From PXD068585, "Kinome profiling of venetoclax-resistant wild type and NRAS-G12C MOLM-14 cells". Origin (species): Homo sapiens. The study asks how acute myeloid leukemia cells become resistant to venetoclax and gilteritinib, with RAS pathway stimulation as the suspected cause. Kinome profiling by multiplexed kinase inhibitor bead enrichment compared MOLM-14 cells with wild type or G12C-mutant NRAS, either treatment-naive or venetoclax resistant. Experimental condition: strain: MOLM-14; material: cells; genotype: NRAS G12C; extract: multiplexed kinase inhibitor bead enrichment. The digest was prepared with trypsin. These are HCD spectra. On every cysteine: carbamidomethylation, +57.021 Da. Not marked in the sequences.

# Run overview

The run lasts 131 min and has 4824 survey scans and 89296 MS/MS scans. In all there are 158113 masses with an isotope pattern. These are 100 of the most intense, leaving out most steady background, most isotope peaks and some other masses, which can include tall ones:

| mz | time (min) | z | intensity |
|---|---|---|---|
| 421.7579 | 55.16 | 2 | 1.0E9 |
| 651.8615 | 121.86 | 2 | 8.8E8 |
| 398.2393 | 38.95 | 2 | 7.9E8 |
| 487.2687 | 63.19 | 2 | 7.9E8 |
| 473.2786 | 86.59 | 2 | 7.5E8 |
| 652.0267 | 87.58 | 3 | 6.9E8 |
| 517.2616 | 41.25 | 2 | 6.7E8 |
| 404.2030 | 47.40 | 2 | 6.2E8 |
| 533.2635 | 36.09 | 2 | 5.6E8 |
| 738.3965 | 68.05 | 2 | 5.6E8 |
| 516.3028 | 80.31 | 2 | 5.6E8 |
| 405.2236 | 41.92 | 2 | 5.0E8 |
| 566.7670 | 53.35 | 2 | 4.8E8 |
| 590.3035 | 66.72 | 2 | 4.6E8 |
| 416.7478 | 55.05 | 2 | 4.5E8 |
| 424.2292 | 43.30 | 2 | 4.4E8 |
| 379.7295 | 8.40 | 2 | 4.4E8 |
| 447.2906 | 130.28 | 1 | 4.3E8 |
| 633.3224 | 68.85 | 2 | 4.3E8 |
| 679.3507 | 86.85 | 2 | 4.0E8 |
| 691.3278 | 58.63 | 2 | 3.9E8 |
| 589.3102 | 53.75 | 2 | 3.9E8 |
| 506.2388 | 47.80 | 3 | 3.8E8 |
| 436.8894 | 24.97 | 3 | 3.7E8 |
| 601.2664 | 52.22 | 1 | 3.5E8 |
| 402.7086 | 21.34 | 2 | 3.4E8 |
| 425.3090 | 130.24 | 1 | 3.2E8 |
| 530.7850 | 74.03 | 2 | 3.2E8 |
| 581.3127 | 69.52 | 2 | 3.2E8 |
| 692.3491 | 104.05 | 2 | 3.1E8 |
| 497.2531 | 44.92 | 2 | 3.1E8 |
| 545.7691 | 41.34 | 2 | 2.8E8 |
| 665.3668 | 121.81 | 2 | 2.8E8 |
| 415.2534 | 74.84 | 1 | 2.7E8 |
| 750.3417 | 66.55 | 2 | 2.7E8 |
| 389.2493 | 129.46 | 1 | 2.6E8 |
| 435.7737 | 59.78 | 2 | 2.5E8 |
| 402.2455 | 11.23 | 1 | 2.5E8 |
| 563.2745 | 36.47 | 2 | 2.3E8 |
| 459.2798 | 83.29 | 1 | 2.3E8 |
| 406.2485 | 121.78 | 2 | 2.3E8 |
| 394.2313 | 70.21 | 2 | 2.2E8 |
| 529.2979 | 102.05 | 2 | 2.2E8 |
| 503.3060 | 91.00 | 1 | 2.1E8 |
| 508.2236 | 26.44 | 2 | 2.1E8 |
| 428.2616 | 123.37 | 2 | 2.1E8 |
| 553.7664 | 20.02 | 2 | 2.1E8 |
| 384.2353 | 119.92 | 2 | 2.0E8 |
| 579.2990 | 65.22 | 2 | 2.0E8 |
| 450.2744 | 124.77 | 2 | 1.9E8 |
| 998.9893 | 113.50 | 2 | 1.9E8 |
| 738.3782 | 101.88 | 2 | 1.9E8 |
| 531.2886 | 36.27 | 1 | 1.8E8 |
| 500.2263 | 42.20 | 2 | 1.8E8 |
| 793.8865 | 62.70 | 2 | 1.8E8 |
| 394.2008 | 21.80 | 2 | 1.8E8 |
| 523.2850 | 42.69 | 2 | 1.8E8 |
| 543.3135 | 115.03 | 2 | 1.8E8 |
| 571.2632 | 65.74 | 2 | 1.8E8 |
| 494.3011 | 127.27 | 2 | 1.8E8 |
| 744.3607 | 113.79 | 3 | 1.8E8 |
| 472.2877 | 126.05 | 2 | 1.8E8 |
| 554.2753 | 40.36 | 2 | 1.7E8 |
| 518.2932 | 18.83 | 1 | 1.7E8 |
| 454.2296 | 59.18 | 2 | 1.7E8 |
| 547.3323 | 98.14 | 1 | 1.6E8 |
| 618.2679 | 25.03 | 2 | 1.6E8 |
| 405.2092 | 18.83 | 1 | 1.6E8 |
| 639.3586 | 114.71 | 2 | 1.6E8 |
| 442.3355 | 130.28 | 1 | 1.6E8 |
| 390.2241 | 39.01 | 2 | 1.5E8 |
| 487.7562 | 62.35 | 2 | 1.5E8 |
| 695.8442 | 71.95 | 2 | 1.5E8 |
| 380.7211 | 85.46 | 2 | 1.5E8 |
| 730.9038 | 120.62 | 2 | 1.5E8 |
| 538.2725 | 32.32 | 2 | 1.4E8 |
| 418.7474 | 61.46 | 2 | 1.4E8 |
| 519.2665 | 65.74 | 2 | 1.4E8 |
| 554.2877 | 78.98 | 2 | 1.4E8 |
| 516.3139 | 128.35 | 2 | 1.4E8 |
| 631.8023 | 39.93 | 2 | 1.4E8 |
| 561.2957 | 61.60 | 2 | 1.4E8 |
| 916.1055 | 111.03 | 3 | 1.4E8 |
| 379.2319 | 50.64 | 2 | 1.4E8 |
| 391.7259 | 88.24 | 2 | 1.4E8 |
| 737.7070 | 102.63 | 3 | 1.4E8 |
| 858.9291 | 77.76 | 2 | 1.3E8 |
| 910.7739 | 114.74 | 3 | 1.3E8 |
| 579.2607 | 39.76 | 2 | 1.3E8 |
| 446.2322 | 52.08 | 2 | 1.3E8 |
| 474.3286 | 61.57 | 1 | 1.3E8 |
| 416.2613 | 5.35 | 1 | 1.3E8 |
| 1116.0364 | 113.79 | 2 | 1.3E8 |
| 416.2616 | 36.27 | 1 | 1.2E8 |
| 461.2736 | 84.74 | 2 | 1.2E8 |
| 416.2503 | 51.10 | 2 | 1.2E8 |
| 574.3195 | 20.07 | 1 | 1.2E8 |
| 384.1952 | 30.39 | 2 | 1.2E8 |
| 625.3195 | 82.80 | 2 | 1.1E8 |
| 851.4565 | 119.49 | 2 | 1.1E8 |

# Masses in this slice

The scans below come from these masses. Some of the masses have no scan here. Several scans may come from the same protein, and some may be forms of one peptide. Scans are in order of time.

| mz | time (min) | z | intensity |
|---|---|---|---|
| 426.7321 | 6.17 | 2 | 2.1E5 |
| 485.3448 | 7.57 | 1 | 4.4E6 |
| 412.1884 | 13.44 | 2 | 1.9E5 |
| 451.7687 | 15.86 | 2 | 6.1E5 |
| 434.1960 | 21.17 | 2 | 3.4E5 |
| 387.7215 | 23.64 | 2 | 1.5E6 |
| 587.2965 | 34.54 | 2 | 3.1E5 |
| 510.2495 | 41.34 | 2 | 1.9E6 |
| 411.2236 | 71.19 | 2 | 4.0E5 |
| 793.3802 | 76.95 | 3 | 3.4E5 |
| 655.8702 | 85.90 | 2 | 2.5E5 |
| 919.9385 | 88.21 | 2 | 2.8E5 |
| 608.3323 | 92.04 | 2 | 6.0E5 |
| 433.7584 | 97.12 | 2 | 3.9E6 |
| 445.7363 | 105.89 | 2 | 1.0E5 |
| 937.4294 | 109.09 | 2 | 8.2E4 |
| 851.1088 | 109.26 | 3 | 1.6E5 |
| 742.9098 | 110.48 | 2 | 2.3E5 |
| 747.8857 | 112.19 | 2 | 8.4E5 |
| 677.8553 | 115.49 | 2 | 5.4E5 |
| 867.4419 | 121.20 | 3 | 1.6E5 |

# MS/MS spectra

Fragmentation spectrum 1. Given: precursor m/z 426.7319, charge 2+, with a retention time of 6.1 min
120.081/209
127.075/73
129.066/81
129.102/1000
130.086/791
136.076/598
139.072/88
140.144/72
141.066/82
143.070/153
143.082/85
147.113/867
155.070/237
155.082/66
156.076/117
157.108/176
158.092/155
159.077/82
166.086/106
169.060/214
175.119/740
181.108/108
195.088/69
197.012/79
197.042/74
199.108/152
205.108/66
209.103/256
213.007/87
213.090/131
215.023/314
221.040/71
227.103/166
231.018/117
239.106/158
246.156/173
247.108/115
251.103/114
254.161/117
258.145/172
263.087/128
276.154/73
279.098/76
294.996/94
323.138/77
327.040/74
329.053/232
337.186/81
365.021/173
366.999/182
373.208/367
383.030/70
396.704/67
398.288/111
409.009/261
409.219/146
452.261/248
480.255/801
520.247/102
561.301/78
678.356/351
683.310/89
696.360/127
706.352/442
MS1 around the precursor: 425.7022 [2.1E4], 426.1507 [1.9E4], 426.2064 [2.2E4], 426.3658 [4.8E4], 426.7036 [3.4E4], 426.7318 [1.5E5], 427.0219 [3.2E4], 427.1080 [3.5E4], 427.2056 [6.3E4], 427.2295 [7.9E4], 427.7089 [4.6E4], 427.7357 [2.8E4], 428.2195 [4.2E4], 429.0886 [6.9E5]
Best hit: RPPEPEK
Match confidence: almost certain
Also possible: none in contention
Peaks accounted for:
129.102  y(1)-H2O
147.113  y(1)
480.255  b(4)
130.086  y(1)-NH3
706.352  b(6)
373.208  y(3)
678.356  a(6)
452.261  a(4)
258.145  y(2)-H2O
696.360  y(6)
254.161  b(2)
276.154  y(2)

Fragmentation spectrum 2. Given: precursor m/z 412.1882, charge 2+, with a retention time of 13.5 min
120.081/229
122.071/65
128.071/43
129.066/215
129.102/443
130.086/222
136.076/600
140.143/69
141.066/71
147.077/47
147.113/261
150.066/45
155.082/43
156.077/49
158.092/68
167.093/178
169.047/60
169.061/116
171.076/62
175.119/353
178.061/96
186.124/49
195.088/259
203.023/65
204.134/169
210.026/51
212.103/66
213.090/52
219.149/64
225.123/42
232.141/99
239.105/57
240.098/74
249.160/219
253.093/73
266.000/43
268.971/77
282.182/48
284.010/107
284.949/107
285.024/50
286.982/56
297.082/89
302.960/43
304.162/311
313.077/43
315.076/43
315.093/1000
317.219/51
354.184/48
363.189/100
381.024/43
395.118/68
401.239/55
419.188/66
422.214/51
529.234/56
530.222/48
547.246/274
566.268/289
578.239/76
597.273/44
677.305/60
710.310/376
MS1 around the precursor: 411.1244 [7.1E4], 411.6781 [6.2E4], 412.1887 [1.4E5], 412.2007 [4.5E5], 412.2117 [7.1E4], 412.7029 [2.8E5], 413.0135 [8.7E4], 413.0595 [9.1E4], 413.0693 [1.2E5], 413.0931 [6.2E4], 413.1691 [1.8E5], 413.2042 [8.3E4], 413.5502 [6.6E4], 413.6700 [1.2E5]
Best hit: EQGSW[Trp->Kynurenin]GR
Match confidence: about even
Also possible: none in contention
Peaks accounted for:
175.119  y(1)
566.268  y(5)
232.141  y(2)
240.098  b(2)-H2O
158.092  y(1)-NH3
677.305  y(6)-NH3
422.214  y(3)

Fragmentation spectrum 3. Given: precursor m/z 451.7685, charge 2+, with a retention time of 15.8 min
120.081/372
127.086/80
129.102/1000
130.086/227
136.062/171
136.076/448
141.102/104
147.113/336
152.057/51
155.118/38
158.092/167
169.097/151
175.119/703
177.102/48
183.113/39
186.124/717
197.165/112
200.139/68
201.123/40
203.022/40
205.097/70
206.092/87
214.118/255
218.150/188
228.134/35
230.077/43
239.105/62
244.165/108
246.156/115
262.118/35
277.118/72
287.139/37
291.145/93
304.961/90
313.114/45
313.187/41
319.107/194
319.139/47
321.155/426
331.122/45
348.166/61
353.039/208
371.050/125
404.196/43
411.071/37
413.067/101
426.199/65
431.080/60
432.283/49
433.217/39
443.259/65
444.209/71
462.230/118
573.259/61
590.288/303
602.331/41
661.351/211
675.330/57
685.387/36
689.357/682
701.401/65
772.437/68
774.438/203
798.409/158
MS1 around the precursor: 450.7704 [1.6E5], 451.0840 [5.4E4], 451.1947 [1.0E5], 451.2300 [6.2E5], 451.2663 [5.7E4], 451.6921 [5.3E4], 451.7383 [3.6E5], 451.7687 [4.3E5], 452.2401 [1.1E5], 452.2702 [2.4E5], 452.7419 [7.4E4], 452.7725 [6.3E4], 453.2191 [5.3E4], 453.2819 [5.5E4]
Best hit: KINDTIAK
Match confidence: highly likely
Also possible: none in contention
Peaks accounted for:
129.102  y(1)-H2O
147.113  y(1)
130.086  y(1)-NH3
661.351  y(6)
774.438  y(7)
218.150  y(2)
200.139  y(2)-H2O
443.259  precursor-NH3^2
432.283  y(4)
201.123  y(2)-NH3
685.387  b(6)

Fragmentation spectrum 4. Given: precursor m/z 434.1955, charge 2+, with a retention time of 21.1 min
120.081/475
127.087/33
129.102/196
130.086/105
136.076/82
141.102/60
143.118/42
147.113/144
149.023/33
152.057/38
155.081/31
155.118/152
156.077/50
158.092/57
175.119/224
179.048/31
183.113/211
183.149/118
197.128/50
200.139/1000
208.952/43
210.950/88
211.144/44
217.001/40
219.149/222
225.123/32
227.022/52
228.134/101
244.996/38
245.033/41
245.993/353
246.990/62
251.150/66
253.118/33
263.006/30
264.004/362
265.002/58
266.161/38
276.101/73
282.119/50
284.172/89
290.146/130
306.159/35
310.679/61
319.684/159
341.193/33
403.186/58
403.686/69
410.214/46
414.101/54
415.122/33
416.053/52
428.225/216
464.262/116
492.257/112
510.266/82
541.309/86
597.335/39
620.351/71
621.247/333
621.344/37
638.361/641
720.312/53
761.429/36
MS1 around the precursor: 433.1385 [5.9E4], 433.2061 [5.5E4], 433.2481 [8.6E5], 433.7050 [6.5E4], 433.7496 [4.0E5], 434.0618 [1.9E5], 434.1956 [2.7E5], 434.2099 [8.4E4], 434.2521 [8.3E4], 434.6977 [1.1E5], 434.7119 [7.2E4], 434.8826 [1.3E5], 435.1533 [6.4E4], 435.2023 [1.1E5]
Best hit: FVSEDDR
Match confidence: highly likely
Also possible: none in contention
Peaks accounted for:
120.081  imm. F
621.247  y(5)
175.119  y(1)
219.149  a(2)
290.146  y(2)
158.092  y(1)-NH3
720.312  y(6)

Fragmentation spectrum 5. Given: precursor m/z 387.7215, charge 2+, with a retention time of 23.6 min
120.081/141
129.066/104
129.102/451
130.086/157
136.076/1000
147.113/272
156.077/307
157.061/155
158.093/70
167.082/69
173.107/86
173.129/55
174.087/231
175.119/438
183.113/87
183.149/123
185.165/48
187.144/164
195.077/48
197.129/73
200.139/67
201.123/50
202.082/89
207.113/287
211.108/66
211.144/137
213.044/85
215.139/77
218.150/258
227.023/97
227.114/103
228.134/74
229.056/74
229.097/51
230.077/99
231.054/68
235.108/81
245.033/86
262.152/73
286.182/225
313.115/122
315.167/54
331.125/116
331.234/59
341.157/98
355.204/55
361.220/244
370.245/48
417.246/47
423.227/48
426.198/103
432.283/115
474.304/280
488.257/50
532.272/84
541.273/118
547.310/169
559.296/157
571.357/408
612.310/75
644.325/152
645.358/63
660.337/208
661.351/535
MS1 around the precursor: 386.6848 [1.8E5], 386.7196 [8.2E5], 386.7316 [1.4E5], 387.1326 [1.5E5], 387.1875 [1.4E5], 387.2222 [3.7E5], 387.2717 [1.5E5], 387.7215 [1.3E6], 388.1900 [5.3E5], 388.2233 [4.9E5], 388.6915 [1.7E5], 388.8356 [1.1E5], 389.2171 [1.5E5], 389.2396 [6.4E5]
Relative to scan 3, this peptide measures about 128.09 Da lighter. The peaks in common include that scan's y(1), y(2), y(4) and y(6).
Best hit: INDTIAK
Match confidence: almost certain
Also possible: none in contention
Peaks accounted for:
661.351  y(6)
129.102  y(1)-H2O
147.113  y(1)
218.150  y(2)
547.310  y(5)
130.086  y(1)-NH3
644.325  y(6)-NH3
313.115  internal-NDT-H2O
331.125  internal-NDT
432.283  y(4)
426.198  b(4)-H2O
228.134  b(2)
200.139  a(2)
211.108  b(2)-NH3
331.234  y(3)
315.167  a(3)
201.123  y(2)-NH3

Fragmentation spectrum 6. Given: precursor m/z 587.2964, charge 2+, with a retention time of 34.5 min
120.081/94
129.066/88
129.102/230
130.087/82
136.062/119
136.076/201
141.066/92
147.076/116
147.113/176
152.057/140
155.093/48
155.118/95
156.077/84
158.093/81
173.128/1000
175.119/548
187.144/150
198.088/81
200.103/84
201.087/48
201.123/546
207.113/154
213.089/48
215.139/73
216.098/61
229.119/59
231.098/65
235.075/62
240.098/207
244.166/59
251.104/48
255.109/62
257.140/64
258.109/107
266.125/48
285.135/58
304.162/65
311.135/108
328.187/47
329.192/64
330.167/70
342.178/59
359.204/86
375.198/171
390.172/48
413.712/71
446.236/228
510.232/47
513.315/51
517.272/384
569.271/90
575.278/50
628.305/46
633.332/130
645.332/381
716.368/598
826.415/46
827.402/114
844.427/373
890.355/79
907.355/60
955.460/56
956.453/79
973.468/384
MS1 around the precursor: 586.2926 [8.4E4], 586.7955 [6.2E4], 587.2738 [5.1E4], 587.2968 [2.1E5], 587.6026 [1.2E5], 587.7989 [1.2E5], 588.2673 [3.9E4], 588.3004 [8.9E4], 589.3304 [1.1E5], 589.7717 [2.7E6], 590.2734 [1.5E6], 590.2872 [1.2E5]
Best hit: SLEQAQAAAER
Match confidence: almost certain
Also possible: none in contention
Peaks accounted for:
173.128  a(2)
716.368  y(7)
175.119  y(1)
201.123  b(2)
517.272  y(5)
973.468  y(9)
645.332  y(6)
844.427  y(8)
446.236  y(4)
240.098  internal-EQ-H2O
375.198  y(3)
827.402  y(8)-NH3
258.109  internal-EQ
200.103  internal-QA
158.093  y(1)-NH3
413.712  y(8)-H2O^2
330.167  b(3)
304.162  y(2)
342.178  internal-AQAA
955.460  y(9)-H2O
201.087  internal-AE
628.305  y(6)-NH3
826.415  y(8)-H2O

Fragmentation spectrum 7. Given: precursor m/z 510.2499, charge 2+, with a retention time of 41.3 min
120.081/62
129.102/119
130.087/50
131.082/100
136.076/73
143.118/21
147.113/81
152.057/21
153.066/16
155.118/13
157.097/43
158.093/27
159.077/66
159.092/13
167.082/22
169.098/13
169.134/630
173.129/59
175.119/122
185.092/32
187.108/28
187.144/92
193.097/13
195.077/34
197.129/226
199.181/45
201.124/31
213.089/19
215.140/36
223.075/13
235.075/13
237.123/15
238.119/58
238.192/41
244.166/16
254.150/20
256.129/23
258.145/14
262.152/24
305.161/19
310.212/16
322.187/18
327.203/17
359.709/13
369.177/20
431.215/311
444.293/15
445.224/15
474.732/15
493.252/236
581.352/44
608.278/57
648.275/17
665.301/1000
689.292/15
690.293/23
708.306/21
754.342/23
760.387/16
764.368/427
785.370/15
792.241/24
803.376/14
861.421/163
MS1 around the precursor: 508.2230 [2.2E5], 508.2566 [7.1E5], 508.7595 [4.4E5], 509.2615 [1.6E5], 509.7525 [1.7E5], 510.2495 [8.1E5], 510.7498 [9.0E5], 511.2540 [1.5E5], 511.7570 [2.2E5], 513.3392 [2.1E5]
Best hit: ASPVGDGNFR
Match confidence: almost certain
Also possible: none in contention
Peaks accounted for:
665.301  y(6)
169.134  internal-PV-CO
764.368  y(7)
431.215  y(8)^2
493.252  y(4)
197.129  internal-PV
861.421  y(8)
175.119  y(1)
129.102  internal-VG-CO
131.082  a(2)
159.077  b(2)
120.081  imm. F
238.119  b(3)-H2O
608.278  y(5)
157.097  internal-VG
185.092  internal-SP
158.093  y(1)-NH3
256.129  b(3)
167.082  internal-SP-H2O
369.177  internal-PVGD
254.150  internal-PVG
305.161  y(2)-NH3
322.187  y(2)
648.275  y(6)-NH3
474.732  y(9)^2

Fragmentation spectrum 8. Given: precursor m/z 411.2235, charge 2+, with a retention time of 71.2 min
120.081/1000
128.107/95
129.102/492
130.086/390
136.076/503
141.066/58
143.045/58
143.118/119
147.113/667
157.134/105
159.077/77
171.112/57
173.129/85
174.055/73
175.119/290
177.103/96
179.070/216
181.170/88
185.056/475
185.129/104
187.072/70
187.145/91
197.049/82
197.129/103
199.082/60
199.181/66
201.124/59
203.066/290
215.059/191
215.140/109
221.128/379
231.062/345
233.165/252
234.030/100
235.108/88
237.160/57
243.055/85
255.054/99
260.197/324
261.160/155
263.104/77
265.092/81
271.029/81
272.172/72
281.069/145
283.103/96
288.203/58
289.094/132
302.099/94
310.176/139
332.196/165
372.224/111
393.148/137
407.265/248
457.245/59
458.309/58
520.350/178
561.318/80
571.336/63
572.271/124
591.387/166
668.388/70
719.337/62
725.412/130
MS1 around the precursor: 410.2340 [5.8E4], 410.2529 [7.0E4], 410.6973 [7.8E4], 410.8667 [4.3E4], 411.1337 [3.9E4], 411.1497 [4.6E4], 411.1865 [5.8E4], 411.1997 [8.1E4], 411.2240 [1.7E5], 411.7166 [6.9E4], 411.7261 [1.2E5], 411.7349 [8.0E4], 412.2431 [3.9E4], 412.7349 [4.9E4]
Best hit: DDAIFIK
Match confidence: almost certain
Also possible: none in contention
Peaks accounted for:
120.081  imm. F
147.113  y(1)
129.102  y(1)-H2O
130.086  y(1)-NH3
231.062  b(2)
260.197  y(2)
203.066  a(2)
407.265  y(3)
520.350  y(4)
591.387  y(5)
332.196  internal-AIF
302.099  b(3)

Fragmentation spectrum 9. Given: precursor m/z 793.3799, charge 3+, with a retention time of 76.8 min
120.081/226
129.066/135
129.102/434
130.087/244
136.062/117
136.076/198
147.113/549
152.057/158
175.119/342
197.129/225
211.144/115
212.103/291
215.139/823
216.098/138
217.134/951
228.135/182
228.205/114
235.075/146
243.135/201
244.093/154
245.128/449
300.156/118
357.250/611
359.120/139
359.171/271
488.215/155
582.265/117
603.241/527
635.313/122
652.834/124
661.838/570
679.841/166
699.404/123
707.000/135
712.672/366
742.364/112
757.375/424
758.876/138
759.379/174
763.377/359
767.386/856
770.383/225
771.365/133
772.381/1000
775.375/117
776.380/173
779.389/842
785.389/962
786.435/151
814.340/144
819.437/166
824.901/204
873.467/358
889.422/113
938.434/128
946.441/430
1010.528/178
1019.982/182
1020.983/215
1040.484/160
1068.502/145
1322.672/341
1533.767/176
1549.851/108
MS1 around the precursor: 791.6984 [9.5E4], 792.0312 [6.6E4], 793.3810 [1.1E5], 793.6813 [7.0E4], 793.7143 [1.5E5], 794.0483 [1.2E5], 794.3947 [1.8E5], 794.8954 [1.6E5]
Best hit: EIPFNEDPNPNTHSSGPSTPLK
Match confidence: almost certain
Also possible: none in contention
Peaks accounted for:
767.386  y(15)^2
215.139  a(2)
357.250  y(3)
661.838  y(13)^2
147.113  y(1)
603.241  internal-PFNED
129.102  y(1)-H2O
946.441  y(18)^2
712.672  y(20)^3
873.467  y(9)
1322.672  y(13)
359.171  internal-PFN
130.087  y(1)-NH3
120.081  imm. F
824.901  y(16)^2
243.135  b(2)
1019.982  y(19)^2
1010.528  y(10)
1533.767  y(15)
759.379  y(15)-NH3^2 M+1
488.215  internal-PFNE
786.435  y(8)
1068.502  y(20)^2
359.120  internal-NED
758.876  y(15)-NH3^2
652.834  y(13)-H2O^2
699.404  y(7)
889.422  y(17)^2

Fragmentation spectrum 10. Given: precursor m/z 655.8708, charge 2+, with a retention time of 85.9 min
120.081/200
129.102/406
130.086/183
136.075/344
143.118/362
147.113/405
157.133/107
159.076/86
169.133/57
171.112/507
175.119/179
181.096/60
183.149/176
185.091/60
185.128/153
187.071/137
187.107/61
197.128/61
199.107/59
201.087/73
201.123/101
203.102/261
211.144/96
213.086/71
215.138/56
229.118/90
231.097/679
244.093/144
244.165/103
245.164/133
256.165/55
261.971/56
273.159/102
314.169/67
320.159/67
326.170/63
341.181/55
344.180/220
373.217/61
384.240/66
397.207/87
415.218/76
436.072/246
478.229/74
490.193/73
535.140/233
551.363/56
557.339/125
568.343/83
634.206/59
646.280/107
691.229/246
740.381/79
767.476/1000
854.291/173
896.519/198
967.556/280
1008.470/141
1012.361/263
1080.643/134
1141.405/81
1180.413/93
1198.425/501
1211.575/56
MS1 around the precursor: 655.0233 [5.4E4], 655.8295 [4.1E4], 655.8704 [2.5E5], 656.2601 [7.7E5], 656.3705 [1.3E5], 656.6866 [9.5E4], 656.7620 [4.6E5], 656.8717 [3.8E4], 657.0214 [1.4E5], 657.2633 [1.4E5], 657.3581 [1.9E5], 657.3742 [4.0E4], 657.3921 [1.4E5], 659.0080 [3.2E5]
Best hit: TELAEPIAIRPT
Match confidence: almost certain
Also possible: none in contention
Peaks accounted for:
767.476  y(7)
231.097  b(2)
967.556  y(9)
203.102  a(2)
344.180  b(3)
896.519  y(8)
1080.643  y(10)
557.339  y(5)
397.207  b(4)-H2O
415.218  b(4)
213.086  b(2)-H2O
314.169  internal-ELA
384.240  y(7)^2
326.170  b(3)-H2O
373.217  y(3)
199.107  y(2)-H2O
551.363  internal-PIAIR

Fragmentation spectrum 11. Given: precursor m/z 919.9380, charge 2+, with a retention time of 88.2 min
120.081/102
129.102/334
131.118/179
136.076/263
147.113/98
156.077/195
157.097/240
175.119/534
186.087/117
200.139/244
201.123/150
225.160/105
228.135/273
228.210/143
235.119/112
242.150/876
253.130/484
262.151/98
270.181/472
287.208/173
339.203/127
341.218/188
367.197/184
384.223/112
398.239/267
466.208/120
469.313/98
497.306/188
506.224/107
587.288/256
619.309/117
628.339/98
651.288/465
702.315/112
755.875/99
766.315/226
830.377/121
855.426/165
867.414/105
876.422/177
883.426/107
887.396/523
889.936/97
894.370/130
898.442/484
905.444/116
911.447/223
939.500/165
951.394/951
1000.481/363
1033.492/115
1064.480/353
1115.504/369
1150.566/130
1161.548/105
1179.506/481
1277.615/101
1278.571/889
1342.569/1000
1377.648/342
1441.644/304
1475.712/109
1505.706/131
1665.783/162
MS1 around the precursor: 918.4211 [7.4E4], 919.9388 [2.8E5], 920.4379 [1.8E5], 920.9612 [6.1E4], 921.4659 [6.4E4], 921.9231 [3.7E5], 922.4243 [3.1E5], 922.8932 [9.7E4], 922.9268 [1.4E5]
Best hit: GVIQVYDLGQDGQGM[Oxidation]SR
Match confidence: almost certain
Also possible: none in contention
Peaks accounted for:
1342.569  y(12)
951.394  y(9)
1278.571  y(12)-CH4SO
242.150  internal-IQ
175.119  y(1)
887.396  y(9)-CH4SO
1179.506  y(11)
270.181  b(3)
651.288  y(6)
1115.504  y(11)-CH4SO
1000.481  y(10)-CH4SO
1064.480  y(10)
1377.648  y(13)-CH4SO
129.102  a(2)
1441.644  y(13)
228.135  internal-QV
398.239  b(4)
136.076  imm. Y
587.288  y(6)-CH4SO
200.139  internal-QV-CO
157.097  b(2)
766.315  y(7)
341.218  internal-VIQ
497.306  b(5)
1505.706  y(14)-CH4SO
894.370  y(8)
830.377  y(8)-CH4SO
466.208  y(4)
186.087  internal-GQ
702.315  y(7)-CH4SO
506.224  internal-QVYD
262.151  y(2)
469.313  a(5)

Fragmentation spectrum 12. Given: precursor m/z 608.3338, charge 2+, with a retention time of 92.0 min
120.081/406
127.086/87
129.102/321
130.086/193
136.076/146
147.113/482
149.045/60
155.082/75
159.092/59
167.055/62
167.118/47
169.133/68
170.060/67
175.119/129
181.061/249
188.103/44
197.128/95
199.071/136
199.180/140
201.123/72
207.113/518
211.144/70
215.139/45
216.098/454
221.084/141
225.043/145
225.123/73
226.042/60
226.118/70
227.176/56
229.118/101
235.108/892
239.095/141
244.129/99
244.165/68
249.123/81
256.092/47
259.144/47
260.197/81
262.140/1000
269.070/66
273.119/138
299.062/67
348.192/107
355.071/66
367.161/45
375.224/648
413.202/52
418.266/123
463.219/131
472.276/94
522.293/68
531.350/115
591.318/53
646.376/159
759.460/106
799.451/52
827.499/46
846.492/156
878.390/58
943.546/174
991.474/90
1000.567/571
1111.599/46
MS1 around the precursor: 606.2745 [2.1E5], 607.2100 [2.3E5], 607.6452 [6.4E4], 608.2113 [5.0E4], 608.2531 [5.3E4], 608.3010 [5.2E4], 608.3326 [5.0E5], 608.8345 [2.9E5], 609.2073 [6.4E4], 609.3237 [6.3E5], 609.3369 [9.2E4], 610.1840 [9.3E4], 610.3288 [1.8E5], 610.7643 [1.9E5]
Best hit: SQGPSLDLSALK
Match confidence: almost certain
Also possible: none in contention
Peaks accounted for:
1000.567  y(10)
147.113  y(1)
216.098  b(2)
129.102  y(1)-H2O
130.086  y(1)-NH3
943.546  y(9)
646.376  y(6)
846.492  y(8)
273.119  b(3)
199.071  b(2)-NH3
418.266  y(4)
531.350  y(5)
759.460  y(7)
472.276  y(9)^2
260.197  y(2)
413.202  internal-PSLD
256.092  b(3)-NH3
1111.599  y(11)-NH3
188.103  a(2)

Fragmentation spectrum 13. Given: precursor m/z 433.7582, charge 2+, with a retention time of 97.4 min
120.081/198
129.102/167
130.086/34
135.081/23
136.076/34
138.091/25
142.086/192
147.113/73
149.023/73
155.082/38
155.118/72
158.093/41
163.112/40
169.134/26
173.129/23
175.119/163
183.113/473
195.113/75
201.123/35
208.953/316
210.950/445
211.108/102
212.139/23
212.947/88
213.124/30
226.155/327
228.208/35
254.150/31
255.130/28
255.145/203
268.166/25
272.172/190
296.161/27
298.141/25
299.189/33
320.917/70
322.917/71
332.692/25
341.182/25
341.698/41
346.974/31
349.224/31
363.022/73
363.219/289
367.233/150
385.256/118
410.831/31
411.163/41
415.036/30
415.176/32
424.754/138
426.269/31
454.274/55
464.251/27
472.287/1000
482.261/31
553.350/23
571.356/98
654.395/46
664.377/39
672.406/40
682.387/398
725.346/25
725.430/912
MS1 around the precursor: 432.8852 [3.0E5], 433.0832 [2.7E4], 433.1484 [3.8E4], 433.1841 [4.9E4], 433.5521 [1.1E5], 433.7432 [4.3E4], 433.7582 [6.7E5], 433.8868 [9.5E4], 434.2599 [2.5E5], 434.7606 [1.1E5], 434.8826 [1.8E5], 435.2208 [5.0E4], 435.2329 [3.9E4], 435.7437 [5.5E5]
Best hit: PPTVSPIR
Match confidence: highly likely
Also possible: none in contention
Peaks accounted for:
472.287  y(4)
175.119  y(1)
424.754  precursor-H2O^2
385.256  y(3)
571.356  y(5)
195.113  b(2)
454.274  y(4)-H2O
654.395  y(6)-H2O
158.093  y(1)-NH3
672.406  y(6)
482.261  b(5)
296.161  b(3)
464.251  b(5)-H2O
268.166  a(3)
553.350  y(5)-H2O

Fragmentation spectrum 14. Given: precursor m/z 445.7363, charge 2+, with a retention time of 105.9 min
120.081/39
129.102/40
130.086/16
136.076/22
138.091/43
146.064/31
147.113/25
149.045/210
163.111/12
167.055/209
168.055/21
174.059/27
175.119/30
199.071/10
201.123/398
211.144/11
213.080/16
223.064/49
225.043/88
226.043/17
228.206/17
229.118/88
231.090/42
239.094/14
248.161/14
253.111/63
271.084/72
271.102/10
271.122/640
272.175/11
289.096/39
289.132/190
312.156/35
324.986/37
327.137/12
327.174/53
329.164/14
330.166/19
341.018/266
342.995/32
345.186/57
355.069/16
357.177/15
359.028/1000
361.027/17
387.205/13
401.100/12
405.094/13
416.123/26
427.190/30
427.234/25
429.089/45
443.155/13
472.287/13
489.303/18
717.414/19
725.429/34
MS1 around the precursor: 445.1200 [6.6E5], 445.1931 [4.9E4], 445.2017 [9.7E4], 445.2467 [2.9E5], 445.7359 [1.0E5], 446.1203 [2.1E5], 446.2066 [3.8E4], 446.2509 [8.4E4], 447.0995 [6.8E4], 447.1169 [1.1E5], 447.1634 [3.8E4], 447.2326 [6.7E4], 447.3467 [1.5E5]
Best hit: [Acetyl]-MDLGAITK
Match confidence: highly likely
Also possible: none in contention
Peaks accounted for:
129.102  y(1)-H2O
146.064  a(1)
174.059  b(1)
147.113  y(1)
717.414  y(7)
489.303  y(5)
130.086  y(1)-NH3
248.161  y(2)

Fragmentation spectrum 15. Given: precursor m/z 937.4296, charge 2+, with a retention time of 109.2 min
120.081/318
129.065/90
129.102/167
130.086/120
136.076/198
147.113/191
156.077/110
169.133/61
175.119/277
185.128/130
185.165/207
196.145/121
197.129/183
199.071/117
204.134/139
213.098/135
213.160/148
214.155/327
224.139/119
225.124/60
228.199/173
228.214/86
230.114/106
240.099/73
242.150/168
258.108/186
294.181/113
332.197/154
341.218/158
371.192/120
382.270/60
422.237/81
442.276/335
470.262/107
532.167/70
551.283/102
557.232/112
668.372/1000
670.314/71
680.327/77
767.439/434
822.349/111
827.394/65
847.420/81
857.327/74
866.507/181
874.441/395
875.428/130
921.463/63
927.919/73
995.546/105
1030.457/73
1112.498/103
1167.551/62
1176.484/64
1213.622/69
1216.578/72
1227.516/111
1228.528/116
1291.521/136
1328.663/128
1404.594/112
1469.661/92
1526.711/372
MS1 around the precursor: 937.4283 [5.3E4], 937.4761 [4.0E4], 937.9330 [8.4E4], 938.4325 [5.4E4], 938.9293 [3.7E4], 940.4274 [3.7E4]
Best hit: VLQELDM[Oxidation]SDFEEQFK
Match confidence: almost certain
Also possible: none in contention
Peaks accounted for:
120.081  imm. F
185.165  a(2)
147.113  y(1)
129.102  y(1)-H2O
341.218  b(3)
213.160  b(2)
1291.521  y(10)
371.192  internal-LQE
130.086  y(1)-NH3
1228.528  y(10)-CH4SO M+1
294.181  y(2)
1404.594  y(11)
1227.516  y(10)-CH4SO
822.349  y(13)-H2O^2
470.262  b(4)
551.283  y(4)
422.237  y(3)
680.327  y(5)
827.394  y(6)
1176.484  y(9)

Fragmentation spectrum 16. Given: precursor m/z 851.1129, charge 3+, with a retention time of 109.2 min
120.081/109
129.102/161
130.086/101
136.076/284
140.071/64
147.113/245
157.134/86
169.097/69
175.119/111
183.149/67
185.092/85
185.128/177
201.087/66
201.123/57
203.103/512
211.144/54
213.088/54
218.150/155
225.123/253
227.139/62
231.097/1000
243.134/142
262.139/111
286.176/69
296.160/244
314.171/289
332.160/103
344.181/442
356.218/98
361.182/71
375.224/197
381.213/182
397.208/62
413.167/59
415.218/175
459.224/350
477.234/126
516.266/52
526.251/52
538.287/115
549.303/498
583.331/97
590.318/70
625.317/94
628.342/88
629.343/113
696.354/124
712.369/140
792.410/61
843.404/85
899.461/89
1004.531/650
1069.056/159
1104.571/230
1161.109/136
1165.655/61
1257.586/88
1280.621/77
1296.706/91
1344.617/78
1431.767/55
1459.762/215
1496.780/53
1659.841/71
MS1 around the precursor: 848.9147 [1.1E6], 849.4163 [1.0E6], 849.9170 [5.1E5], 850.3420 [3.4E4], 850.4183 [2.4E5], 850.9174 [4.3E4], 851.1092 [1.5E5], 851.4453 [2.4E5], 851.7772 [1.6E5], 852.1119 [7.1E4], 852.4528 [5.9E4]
Relative to scan 10, this peptide measures about 1240.59 Da heavier. The peaks in common include that scan's b(2), b(3) and b(4). Shifted by that mass, divided by the ion's charge: scan 10's y(7)^2 to 1004.531 (y(18)^2 here).
Best hit: TELAEPIAIRPTSETVMYPAYAK
Match confidence: almost certain
Also possible: none in contention
Peaks accounted for:
231.097  b(2)
1004.531  y(18)^2
203.103  a(2)
549.303  y(5)
344.181  b(3)
314.171  internal-ELA
136.076  imm. Y
225.123  internal-EL-H2O
147.113  y(1)
296.160  internal-ELA-H2O
1104.571  y(20)^2
381.213  y(3)
185.128  internal-LA
415.218  b(4)
129.102  y(1)-H2O
1069.056  y(19)^2
218.150  y(2)
243.134  internal-EL
712.369  y(6)
1161.109  y(21)^2
332.160  internal-YPA
130.086  y(1)-NH3
899.461  y(16)^2
157.134  internal-LA-CO
843.404  y(7)
169.097  internal-PA
183.149  internal-PI-CO
201.087  internal-AE
397.208  b(4)-H2O
201.123  y(2)-NH3
213.088  b(2)-H2O
211.144  internal-PI
526.251  b(5)-H2O

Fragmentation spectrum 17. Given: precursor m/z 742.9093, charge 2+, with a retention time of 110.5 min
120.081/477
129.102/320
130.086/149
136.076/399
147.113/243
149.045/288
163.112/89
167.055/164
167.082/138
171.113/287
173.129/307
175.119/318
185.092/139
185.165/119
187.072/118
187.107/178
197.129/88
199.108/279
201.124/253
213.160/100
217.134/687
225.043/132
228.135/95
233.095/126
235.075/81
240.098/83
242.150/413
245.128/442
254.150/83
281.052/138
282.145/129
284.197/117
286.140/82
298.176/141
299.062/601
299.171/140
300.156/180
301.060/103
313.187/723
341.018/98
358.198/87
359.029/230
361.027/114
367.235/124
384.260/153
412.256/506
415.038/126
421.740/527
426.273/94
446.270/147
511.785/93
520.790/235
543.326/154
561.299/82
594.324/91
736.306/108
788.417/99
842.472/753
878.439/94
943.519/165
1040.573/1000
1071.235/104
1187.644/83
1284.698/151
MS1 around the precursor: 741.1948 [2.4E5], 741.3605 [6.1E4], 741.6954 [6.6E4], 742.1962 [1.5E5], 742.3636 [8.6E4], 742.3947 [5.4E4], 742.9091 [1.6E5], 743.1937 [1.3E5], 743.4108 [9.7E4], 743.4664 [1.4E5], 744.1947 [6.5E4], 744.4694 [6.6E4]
Best hit: SIPFPTPTTPLTGR
Match confidence: almost certain
Also possible: none in contention
Peaks accounted for:
1040.573  y(10)
842.472  y(8)
421.740  y(8)^2
120.081  imm. F
175.119  y(1)
173.129  a(2)
201.124  b(2)
520.790  y(10)^2
300.156  internal-TPT
943.519  y(9)
543.326  y(5)
1284.698  y(12)
446.270  y(4)
298.176  b(3)
282.145  internal-TPT-H2O
511.785  y(10)-H2O^2
594.324  y(11)^2
1187.644  y(11)

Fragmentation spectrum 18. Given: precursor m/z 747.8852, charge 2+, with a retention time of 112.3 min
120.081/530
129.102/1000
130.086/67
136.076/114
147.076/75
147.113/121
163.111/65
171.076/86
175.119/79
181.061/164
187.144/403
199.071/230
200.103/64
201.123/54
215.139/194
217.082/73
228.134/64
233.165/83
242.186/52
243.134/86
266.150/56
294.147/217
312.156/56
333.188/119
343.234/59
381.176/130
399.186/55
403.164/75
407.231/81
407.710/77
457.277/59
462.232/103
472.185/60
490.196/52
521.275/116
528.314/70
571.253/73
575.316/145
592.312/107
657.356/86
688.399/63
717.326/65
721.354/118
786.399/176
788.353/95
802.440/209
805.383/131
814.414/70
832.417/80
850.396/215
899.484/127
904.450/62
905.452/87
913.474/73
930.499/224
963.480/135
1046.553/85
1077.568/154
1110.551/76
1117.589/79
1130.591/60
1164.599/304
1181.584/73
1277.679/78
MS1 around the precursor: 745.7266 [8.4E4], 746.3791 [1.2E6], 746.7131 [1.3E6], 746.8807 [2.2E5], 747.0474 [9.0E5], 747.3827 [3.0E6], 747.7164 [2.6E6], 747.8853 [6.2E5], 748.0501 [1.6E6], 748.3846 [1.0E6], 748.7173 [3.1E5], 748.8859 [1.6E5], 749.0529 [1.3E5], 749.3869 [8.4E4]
Best hit: no confident match
A peptide near this m/z would explain some peaks: TLKPGTM[Oxidation]SVQAFLEEANLM[Oxidation]K/3 at m/z 747.38, with y(1) 147.113, b(2) 215.139, y(2) 294.147, b(3) 343.234, y(3) 407.231, y(4) 521.275, y(5) 592.312, y(6) 721.354, y(7) 850.396, y(8) 963.480, y(9) 1110.551, b(11) 1130.591, y(10) 1181.584

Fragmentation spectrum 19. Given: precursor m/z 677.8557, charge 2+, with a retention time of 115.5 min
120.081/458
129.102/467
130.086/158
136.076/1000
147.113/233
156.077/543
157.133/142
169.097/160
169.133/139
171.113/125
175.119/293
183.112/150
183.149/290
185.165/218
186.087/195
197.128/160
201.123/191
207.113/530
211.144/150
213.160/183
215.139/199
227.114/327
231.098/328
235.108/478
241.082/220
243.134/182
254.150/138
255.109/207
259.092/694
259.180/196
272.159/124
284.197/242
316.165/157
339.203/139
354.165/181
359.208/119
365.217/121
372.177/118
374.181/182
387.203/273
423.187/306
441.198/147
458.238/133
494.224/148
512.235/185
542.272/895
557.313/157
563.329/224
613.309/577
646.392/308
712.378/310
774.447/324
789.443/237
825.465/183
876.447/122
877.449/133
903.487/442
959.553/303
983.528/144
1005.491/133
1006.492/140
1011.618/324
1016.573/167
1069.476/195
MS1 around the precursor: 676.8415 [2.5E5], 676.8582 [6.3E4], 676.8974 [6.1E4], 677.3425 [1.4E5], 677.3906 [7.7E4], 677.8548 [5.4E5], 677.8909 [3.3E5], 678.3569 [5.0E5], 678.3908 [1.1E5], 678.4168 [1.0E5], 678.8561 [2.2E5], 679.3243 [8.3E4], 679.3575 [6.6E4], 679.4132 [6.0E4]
Best hit: EELSALVAPAFAH
Match confidence: almost certain
Also possible: none in contention
Peaks accounted for:
542.272  y(5)
259.092  b(2)
613.309  y(6)
156.077  y(1)
120.081  imm. F
231.098  a(2)
227.114  y(2)
712.378  y(7)
387.203  internal-APAF
284.197  internal-ALV
241.082  b(2)-H2O
512.235  b(5)-H2O
825.465  y(8)
374.181  y(3)
354.165  b(3)-H2O
316.165  internal-PAF
441.198  b(4)-H2O
983.528  y(10)
339.203  internal-VAPA
254.150  internal-LSA-H2O
272.159  internal-LSA
372.177  b(3)

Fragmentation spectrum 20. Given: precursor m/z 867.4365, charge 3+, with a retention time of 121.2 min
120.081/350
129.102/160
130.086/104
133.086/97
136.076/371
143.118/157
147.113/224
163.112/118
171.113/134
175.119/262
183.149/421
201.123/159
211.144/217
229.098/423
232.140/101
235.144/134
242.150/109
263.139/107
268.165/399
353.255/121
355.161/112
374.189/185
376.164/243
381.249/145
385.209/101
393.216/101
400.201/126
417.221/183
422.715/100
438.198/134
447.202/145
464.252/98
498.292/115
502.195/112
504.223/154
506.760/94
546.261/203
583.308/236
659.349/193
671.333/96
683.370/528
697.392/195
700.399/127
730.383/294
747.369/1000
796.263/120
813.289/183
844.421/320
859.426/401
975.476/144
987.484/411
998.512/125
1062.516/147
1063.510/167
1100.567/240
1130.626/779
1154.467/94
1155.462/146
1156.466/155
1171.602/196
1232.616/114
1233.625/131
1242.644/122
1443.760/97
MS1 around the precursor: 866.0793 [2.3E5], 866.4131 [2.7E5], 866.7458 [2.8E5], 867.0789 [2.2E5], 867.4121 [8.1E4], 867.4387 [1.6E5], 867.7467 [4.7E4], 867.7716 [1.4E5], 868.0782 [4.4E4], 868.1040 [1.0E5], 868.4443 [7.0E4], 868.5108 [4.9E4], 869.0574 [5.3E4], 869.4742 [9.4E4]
Best hit: PSSLLGAAM[Oxidation]PASTSAAALQEALENAGR
Match confidence: almost certain
Also possible: none in contention
Peaks accounted for:
987.484  y(9)
859.426  y(8)
844.421  b(9)
730.383  y(7)
175.119  y(1)
1100.567  y(10)
546.261  y(5)
1171.602  y(11)
697.392  b(8)
659.349  y(6)
417.221  y(4)
1242.644  y(12)
498.292  b(5)
242.150  internal-LGA
232.140  y(2)
385.209  b(4)

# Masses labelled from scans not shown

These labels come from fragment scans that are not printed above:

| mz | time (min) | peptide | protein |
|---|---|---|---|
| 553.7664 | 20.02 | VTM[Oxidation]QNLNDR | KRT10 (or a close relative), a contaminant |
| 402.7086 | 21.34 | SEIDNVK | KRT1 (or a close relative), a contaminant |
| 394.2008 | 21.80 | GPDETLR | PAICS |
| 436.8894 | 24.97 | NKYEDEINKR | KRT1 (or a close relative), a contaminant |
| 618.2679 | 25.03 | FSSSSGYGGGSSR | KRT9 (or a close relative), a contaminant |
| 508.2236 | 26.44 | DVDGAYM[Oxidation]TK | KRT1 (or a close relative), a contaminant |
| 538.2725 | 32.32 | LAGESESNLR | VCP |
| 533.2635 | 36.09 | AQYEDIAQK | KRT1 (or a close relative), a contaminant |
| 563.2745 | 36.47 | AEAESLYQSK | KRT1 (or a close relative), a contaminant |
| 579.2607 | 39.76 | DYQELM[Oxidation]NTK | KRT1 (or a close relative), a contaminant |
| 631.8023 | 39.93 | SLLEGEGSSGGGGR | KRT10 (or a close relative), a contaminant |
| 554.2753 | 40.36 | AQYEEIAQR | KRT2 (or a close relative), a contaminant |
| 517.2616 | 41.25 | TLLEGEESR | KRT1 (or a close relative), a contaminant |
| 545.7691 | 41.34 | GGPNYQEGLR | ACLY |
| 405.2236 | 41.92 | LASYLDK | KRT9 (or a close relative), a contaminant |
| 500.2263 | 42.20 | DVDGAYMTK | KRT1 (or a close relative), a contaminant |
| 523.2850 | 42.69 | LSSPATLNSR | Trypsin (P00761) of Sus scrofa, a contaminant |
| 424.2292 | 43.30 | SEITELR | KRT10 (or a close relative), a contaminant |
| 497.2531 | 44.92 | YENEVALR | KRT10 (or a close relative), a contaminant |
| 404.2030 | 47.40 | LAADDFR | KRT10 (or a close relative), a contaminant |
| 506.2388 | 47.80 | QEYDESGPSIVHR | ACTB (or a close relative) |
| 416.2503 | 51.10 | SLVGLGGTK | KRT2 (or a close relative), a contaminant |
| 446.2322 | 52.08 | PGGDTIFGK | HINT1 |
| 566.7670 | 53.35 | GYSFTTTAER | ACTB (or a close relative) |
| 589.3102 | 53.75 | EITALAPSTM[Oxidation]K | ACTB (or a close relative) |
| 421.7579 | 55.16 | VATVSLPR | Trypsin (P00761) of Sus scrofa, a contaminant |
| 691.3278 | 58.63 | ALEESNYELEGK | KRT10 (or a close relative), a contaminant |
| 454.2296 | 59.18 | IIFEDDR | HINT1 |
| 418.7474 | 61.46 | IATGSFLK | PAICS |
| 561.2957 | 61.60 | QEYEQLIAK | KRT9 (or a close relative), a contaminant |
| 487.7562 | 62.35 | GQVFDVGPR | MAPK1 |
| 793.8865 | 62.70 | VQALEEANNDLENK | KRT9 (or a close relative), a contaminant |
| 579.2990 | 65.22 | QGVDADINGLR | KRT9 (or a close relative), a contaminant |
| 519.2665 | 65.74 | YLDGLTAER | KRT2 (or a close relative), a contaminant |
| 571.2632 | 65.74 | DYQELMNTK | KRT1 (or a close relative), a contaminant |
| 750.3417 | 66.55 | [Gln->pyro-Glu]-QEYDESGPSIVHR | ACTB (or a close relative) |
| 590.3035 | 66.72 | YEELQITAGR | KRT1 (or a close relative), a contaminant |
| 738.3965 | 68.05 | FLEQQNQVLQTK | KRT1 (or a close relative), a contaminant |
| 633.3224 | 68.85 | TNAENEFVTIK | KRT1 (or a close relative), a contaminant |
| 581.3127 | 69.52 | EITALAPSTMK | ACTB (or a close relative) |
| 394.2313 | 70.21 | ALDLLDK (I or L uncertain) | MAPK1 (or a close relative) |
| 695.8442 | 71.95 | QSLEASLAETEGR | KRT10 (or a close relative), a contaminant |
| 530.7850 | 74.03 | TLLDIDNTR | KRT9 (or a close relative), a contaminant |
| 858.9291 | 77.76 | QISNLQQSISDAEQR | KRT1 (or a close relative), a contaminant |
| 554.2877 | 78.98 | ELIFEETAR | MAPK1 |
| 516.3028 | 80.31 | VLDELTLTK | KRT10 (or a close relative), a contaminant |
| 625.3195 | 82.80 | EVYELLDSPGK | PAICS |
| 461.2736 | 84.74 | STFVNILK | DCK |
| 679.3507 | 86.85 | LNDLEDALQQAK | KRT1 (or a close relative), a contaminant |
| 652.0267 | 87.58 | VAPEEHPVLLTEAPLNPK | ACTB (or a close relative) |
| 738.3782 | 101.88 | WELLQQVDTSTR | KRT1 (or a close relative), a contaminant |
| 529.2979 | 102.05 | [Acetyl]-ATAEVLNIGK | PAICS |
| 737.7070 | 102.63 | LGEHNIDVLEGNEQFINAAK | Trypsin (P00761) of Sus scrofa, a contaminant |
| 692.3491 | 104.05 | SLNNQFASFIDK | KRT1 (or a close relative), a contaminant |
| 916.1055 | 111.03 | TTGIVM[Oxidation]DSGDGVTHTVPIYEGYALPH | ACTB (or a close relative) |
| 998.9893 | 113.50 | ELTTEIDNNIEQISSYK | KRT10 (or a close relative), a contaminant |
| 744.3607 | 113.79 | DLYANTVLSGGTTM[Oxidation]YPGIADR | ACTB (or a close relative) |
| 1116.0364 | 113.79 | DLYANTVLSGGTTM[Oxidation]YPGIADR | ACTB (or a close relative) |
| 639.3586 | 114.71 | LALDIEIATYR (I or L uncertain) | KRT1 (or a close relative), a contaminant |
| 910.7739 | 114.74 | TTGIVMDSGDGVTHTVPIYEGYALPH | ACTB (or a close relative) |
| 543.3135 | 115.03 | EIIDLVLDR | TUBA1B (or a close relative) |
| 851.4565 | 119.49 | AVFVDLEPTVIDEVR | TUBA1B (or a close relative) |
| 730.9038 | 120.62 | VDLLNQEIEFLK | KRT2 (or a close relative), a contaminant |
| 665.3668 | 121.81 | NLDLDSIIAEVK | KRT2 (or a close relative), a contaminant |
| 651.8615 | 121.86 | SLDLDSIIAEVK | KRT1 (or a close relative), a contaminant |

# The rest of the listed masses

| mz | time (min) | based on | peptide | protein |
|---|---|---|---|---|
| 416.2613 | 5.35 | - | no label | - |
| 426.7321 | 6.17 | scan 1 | RPPEPEK | FMNL1 |
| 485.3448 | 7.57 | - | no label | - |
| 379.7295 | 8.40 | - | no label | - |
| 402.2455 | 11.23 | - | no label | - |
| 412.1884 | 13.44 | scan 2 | EQGSW[Trp->Kynurenin]GR (only a guess) | LGALS7, if the peptide is right |
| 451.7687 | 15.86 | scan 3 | KINDTIAK | C2CD5 |
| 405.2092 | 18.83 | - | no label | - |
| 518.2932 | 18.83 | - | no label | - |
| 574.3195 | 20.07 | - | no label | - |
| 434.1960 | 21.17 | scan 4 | FVSEDDR | HSPA4 |
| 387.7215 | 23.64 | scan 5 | INDTIAK | C2CD5 (or a close relative) |
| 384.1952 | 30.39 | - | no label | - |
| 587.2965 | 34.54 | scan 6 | SLEQAQAAAER | CAD |
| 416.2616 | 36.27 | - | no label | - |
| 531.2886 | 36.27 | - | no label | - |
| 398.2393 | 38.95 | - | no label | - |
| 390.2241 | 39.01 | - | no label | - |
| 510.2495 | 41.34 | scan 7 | ASPVGDGNFR | C2CD5 |
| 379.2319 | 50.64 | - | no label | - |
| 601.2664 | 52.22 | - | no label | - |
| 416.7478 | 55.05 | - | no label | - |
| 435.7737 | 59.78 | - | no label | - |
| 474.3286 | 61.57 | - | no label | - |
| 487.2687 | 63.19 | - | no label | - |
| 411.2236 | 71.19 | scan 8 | DDAIFIK | TRAF2 |
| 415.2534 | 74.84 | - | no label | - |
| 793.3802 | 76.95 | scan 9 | EIPFNEDPNPNTHSSGPSTPLK | C2CD5 |
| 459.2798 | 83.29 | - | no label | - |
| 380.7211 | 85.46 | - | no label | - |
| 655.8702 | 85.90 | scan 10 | TELAEPIAIRPT | EPRS1 |
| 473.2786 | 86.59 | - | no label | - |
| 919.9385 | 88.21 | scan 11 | GVIQVYDLGQDGQGM[Oxidation]SR | NUP155 |
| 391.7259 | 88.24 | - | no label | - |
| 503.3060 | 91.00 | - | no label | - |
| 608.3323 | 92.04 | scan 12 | SQGPSLDLSALK | FMNL1 |
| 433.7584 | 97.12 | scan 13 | PPTVSPIR | NOP2 |
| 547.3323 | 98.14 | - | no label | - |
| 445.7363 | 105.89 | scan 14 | [Acetyl]-MDLGAITK | PGM3 |
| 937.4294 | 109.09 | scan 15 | VLQELDM[Oxidation]SDFEEQFK | FMNL1 |
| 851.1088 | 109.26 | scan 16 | TELAEPIAIRPTSETVMYPAYAK | EPRS1 |
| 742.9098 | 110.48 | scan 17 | SIPFPTPTTPLTGR | UBAP2L |
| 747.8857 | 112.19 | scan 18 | no label | - |
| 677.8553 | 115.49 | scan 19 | EELSALVAPAFAH | CAD |
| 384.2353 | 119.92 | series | likely an ethoxylated polymer, one of a series with steps of C2H4O | - |
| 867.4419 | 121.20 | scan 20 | PSSLLGAAM[Oxidation]PASTSAAALQEALENAGR | NUP155 |
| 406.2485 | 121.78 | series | likely an ethoxylated polymer, one of a series with steps of C2H4O | - |
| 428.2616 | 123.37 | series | likely an ethoxylated polymer, one of a series with steps of C2H4O | - |
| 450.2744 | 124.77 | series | likely an ethoxylated polymer, one of a series with steps of C2H4O | - |
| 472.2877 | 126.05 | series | likely an ethoxylated polymer, one of a series with steps of C2H4O | - |
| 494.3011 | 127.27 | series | likely an ethoxylated polymer, one of a series with steps of C2H4O | - |
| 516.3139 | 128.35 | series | likely an ethoxylated polymer, one of a series with steps of C2H4O | - |
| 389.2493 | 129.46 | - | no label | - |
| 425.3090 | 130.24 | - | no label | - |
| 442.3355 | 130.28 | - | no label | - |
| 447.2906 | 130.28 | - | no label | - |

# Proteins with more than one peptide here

- Scans 1, 12 and 15: 3 peptides of Formin-like protein 1 (FMNL1, O95466). These scans cover residues 458-464, 668-682 and 685-696 of its 1100 residues.
- Scans 3, 5, 7 and 9: 4 peptides of C2 domain-containing protein 5 (C2CD5, Q86YS7). These scans cover residues 267-288, 617-624 and 851-860 of its 1000 residues. 1 of the peptides could also come from a close relative.
- Scans 6 and 19: 2 peptides of Multifunctional protein CAD (CAD, P27708). These scans cover residues 537-547 and 572-584 of its 2225 residues.
- Scans 10 and 16: 2 peptides of Bifunctional glutamate/proline--tRNA ligase (EPRS1, P07814). These scans cover residues 1110-1132 of its 1512 residues.
- Scans 11 and 20: 2 peptides of Nuclear pore complex protein Nup155 (NUP155, O75694). These scans cover residues 2-28 and 298-314 of its 1391 residues.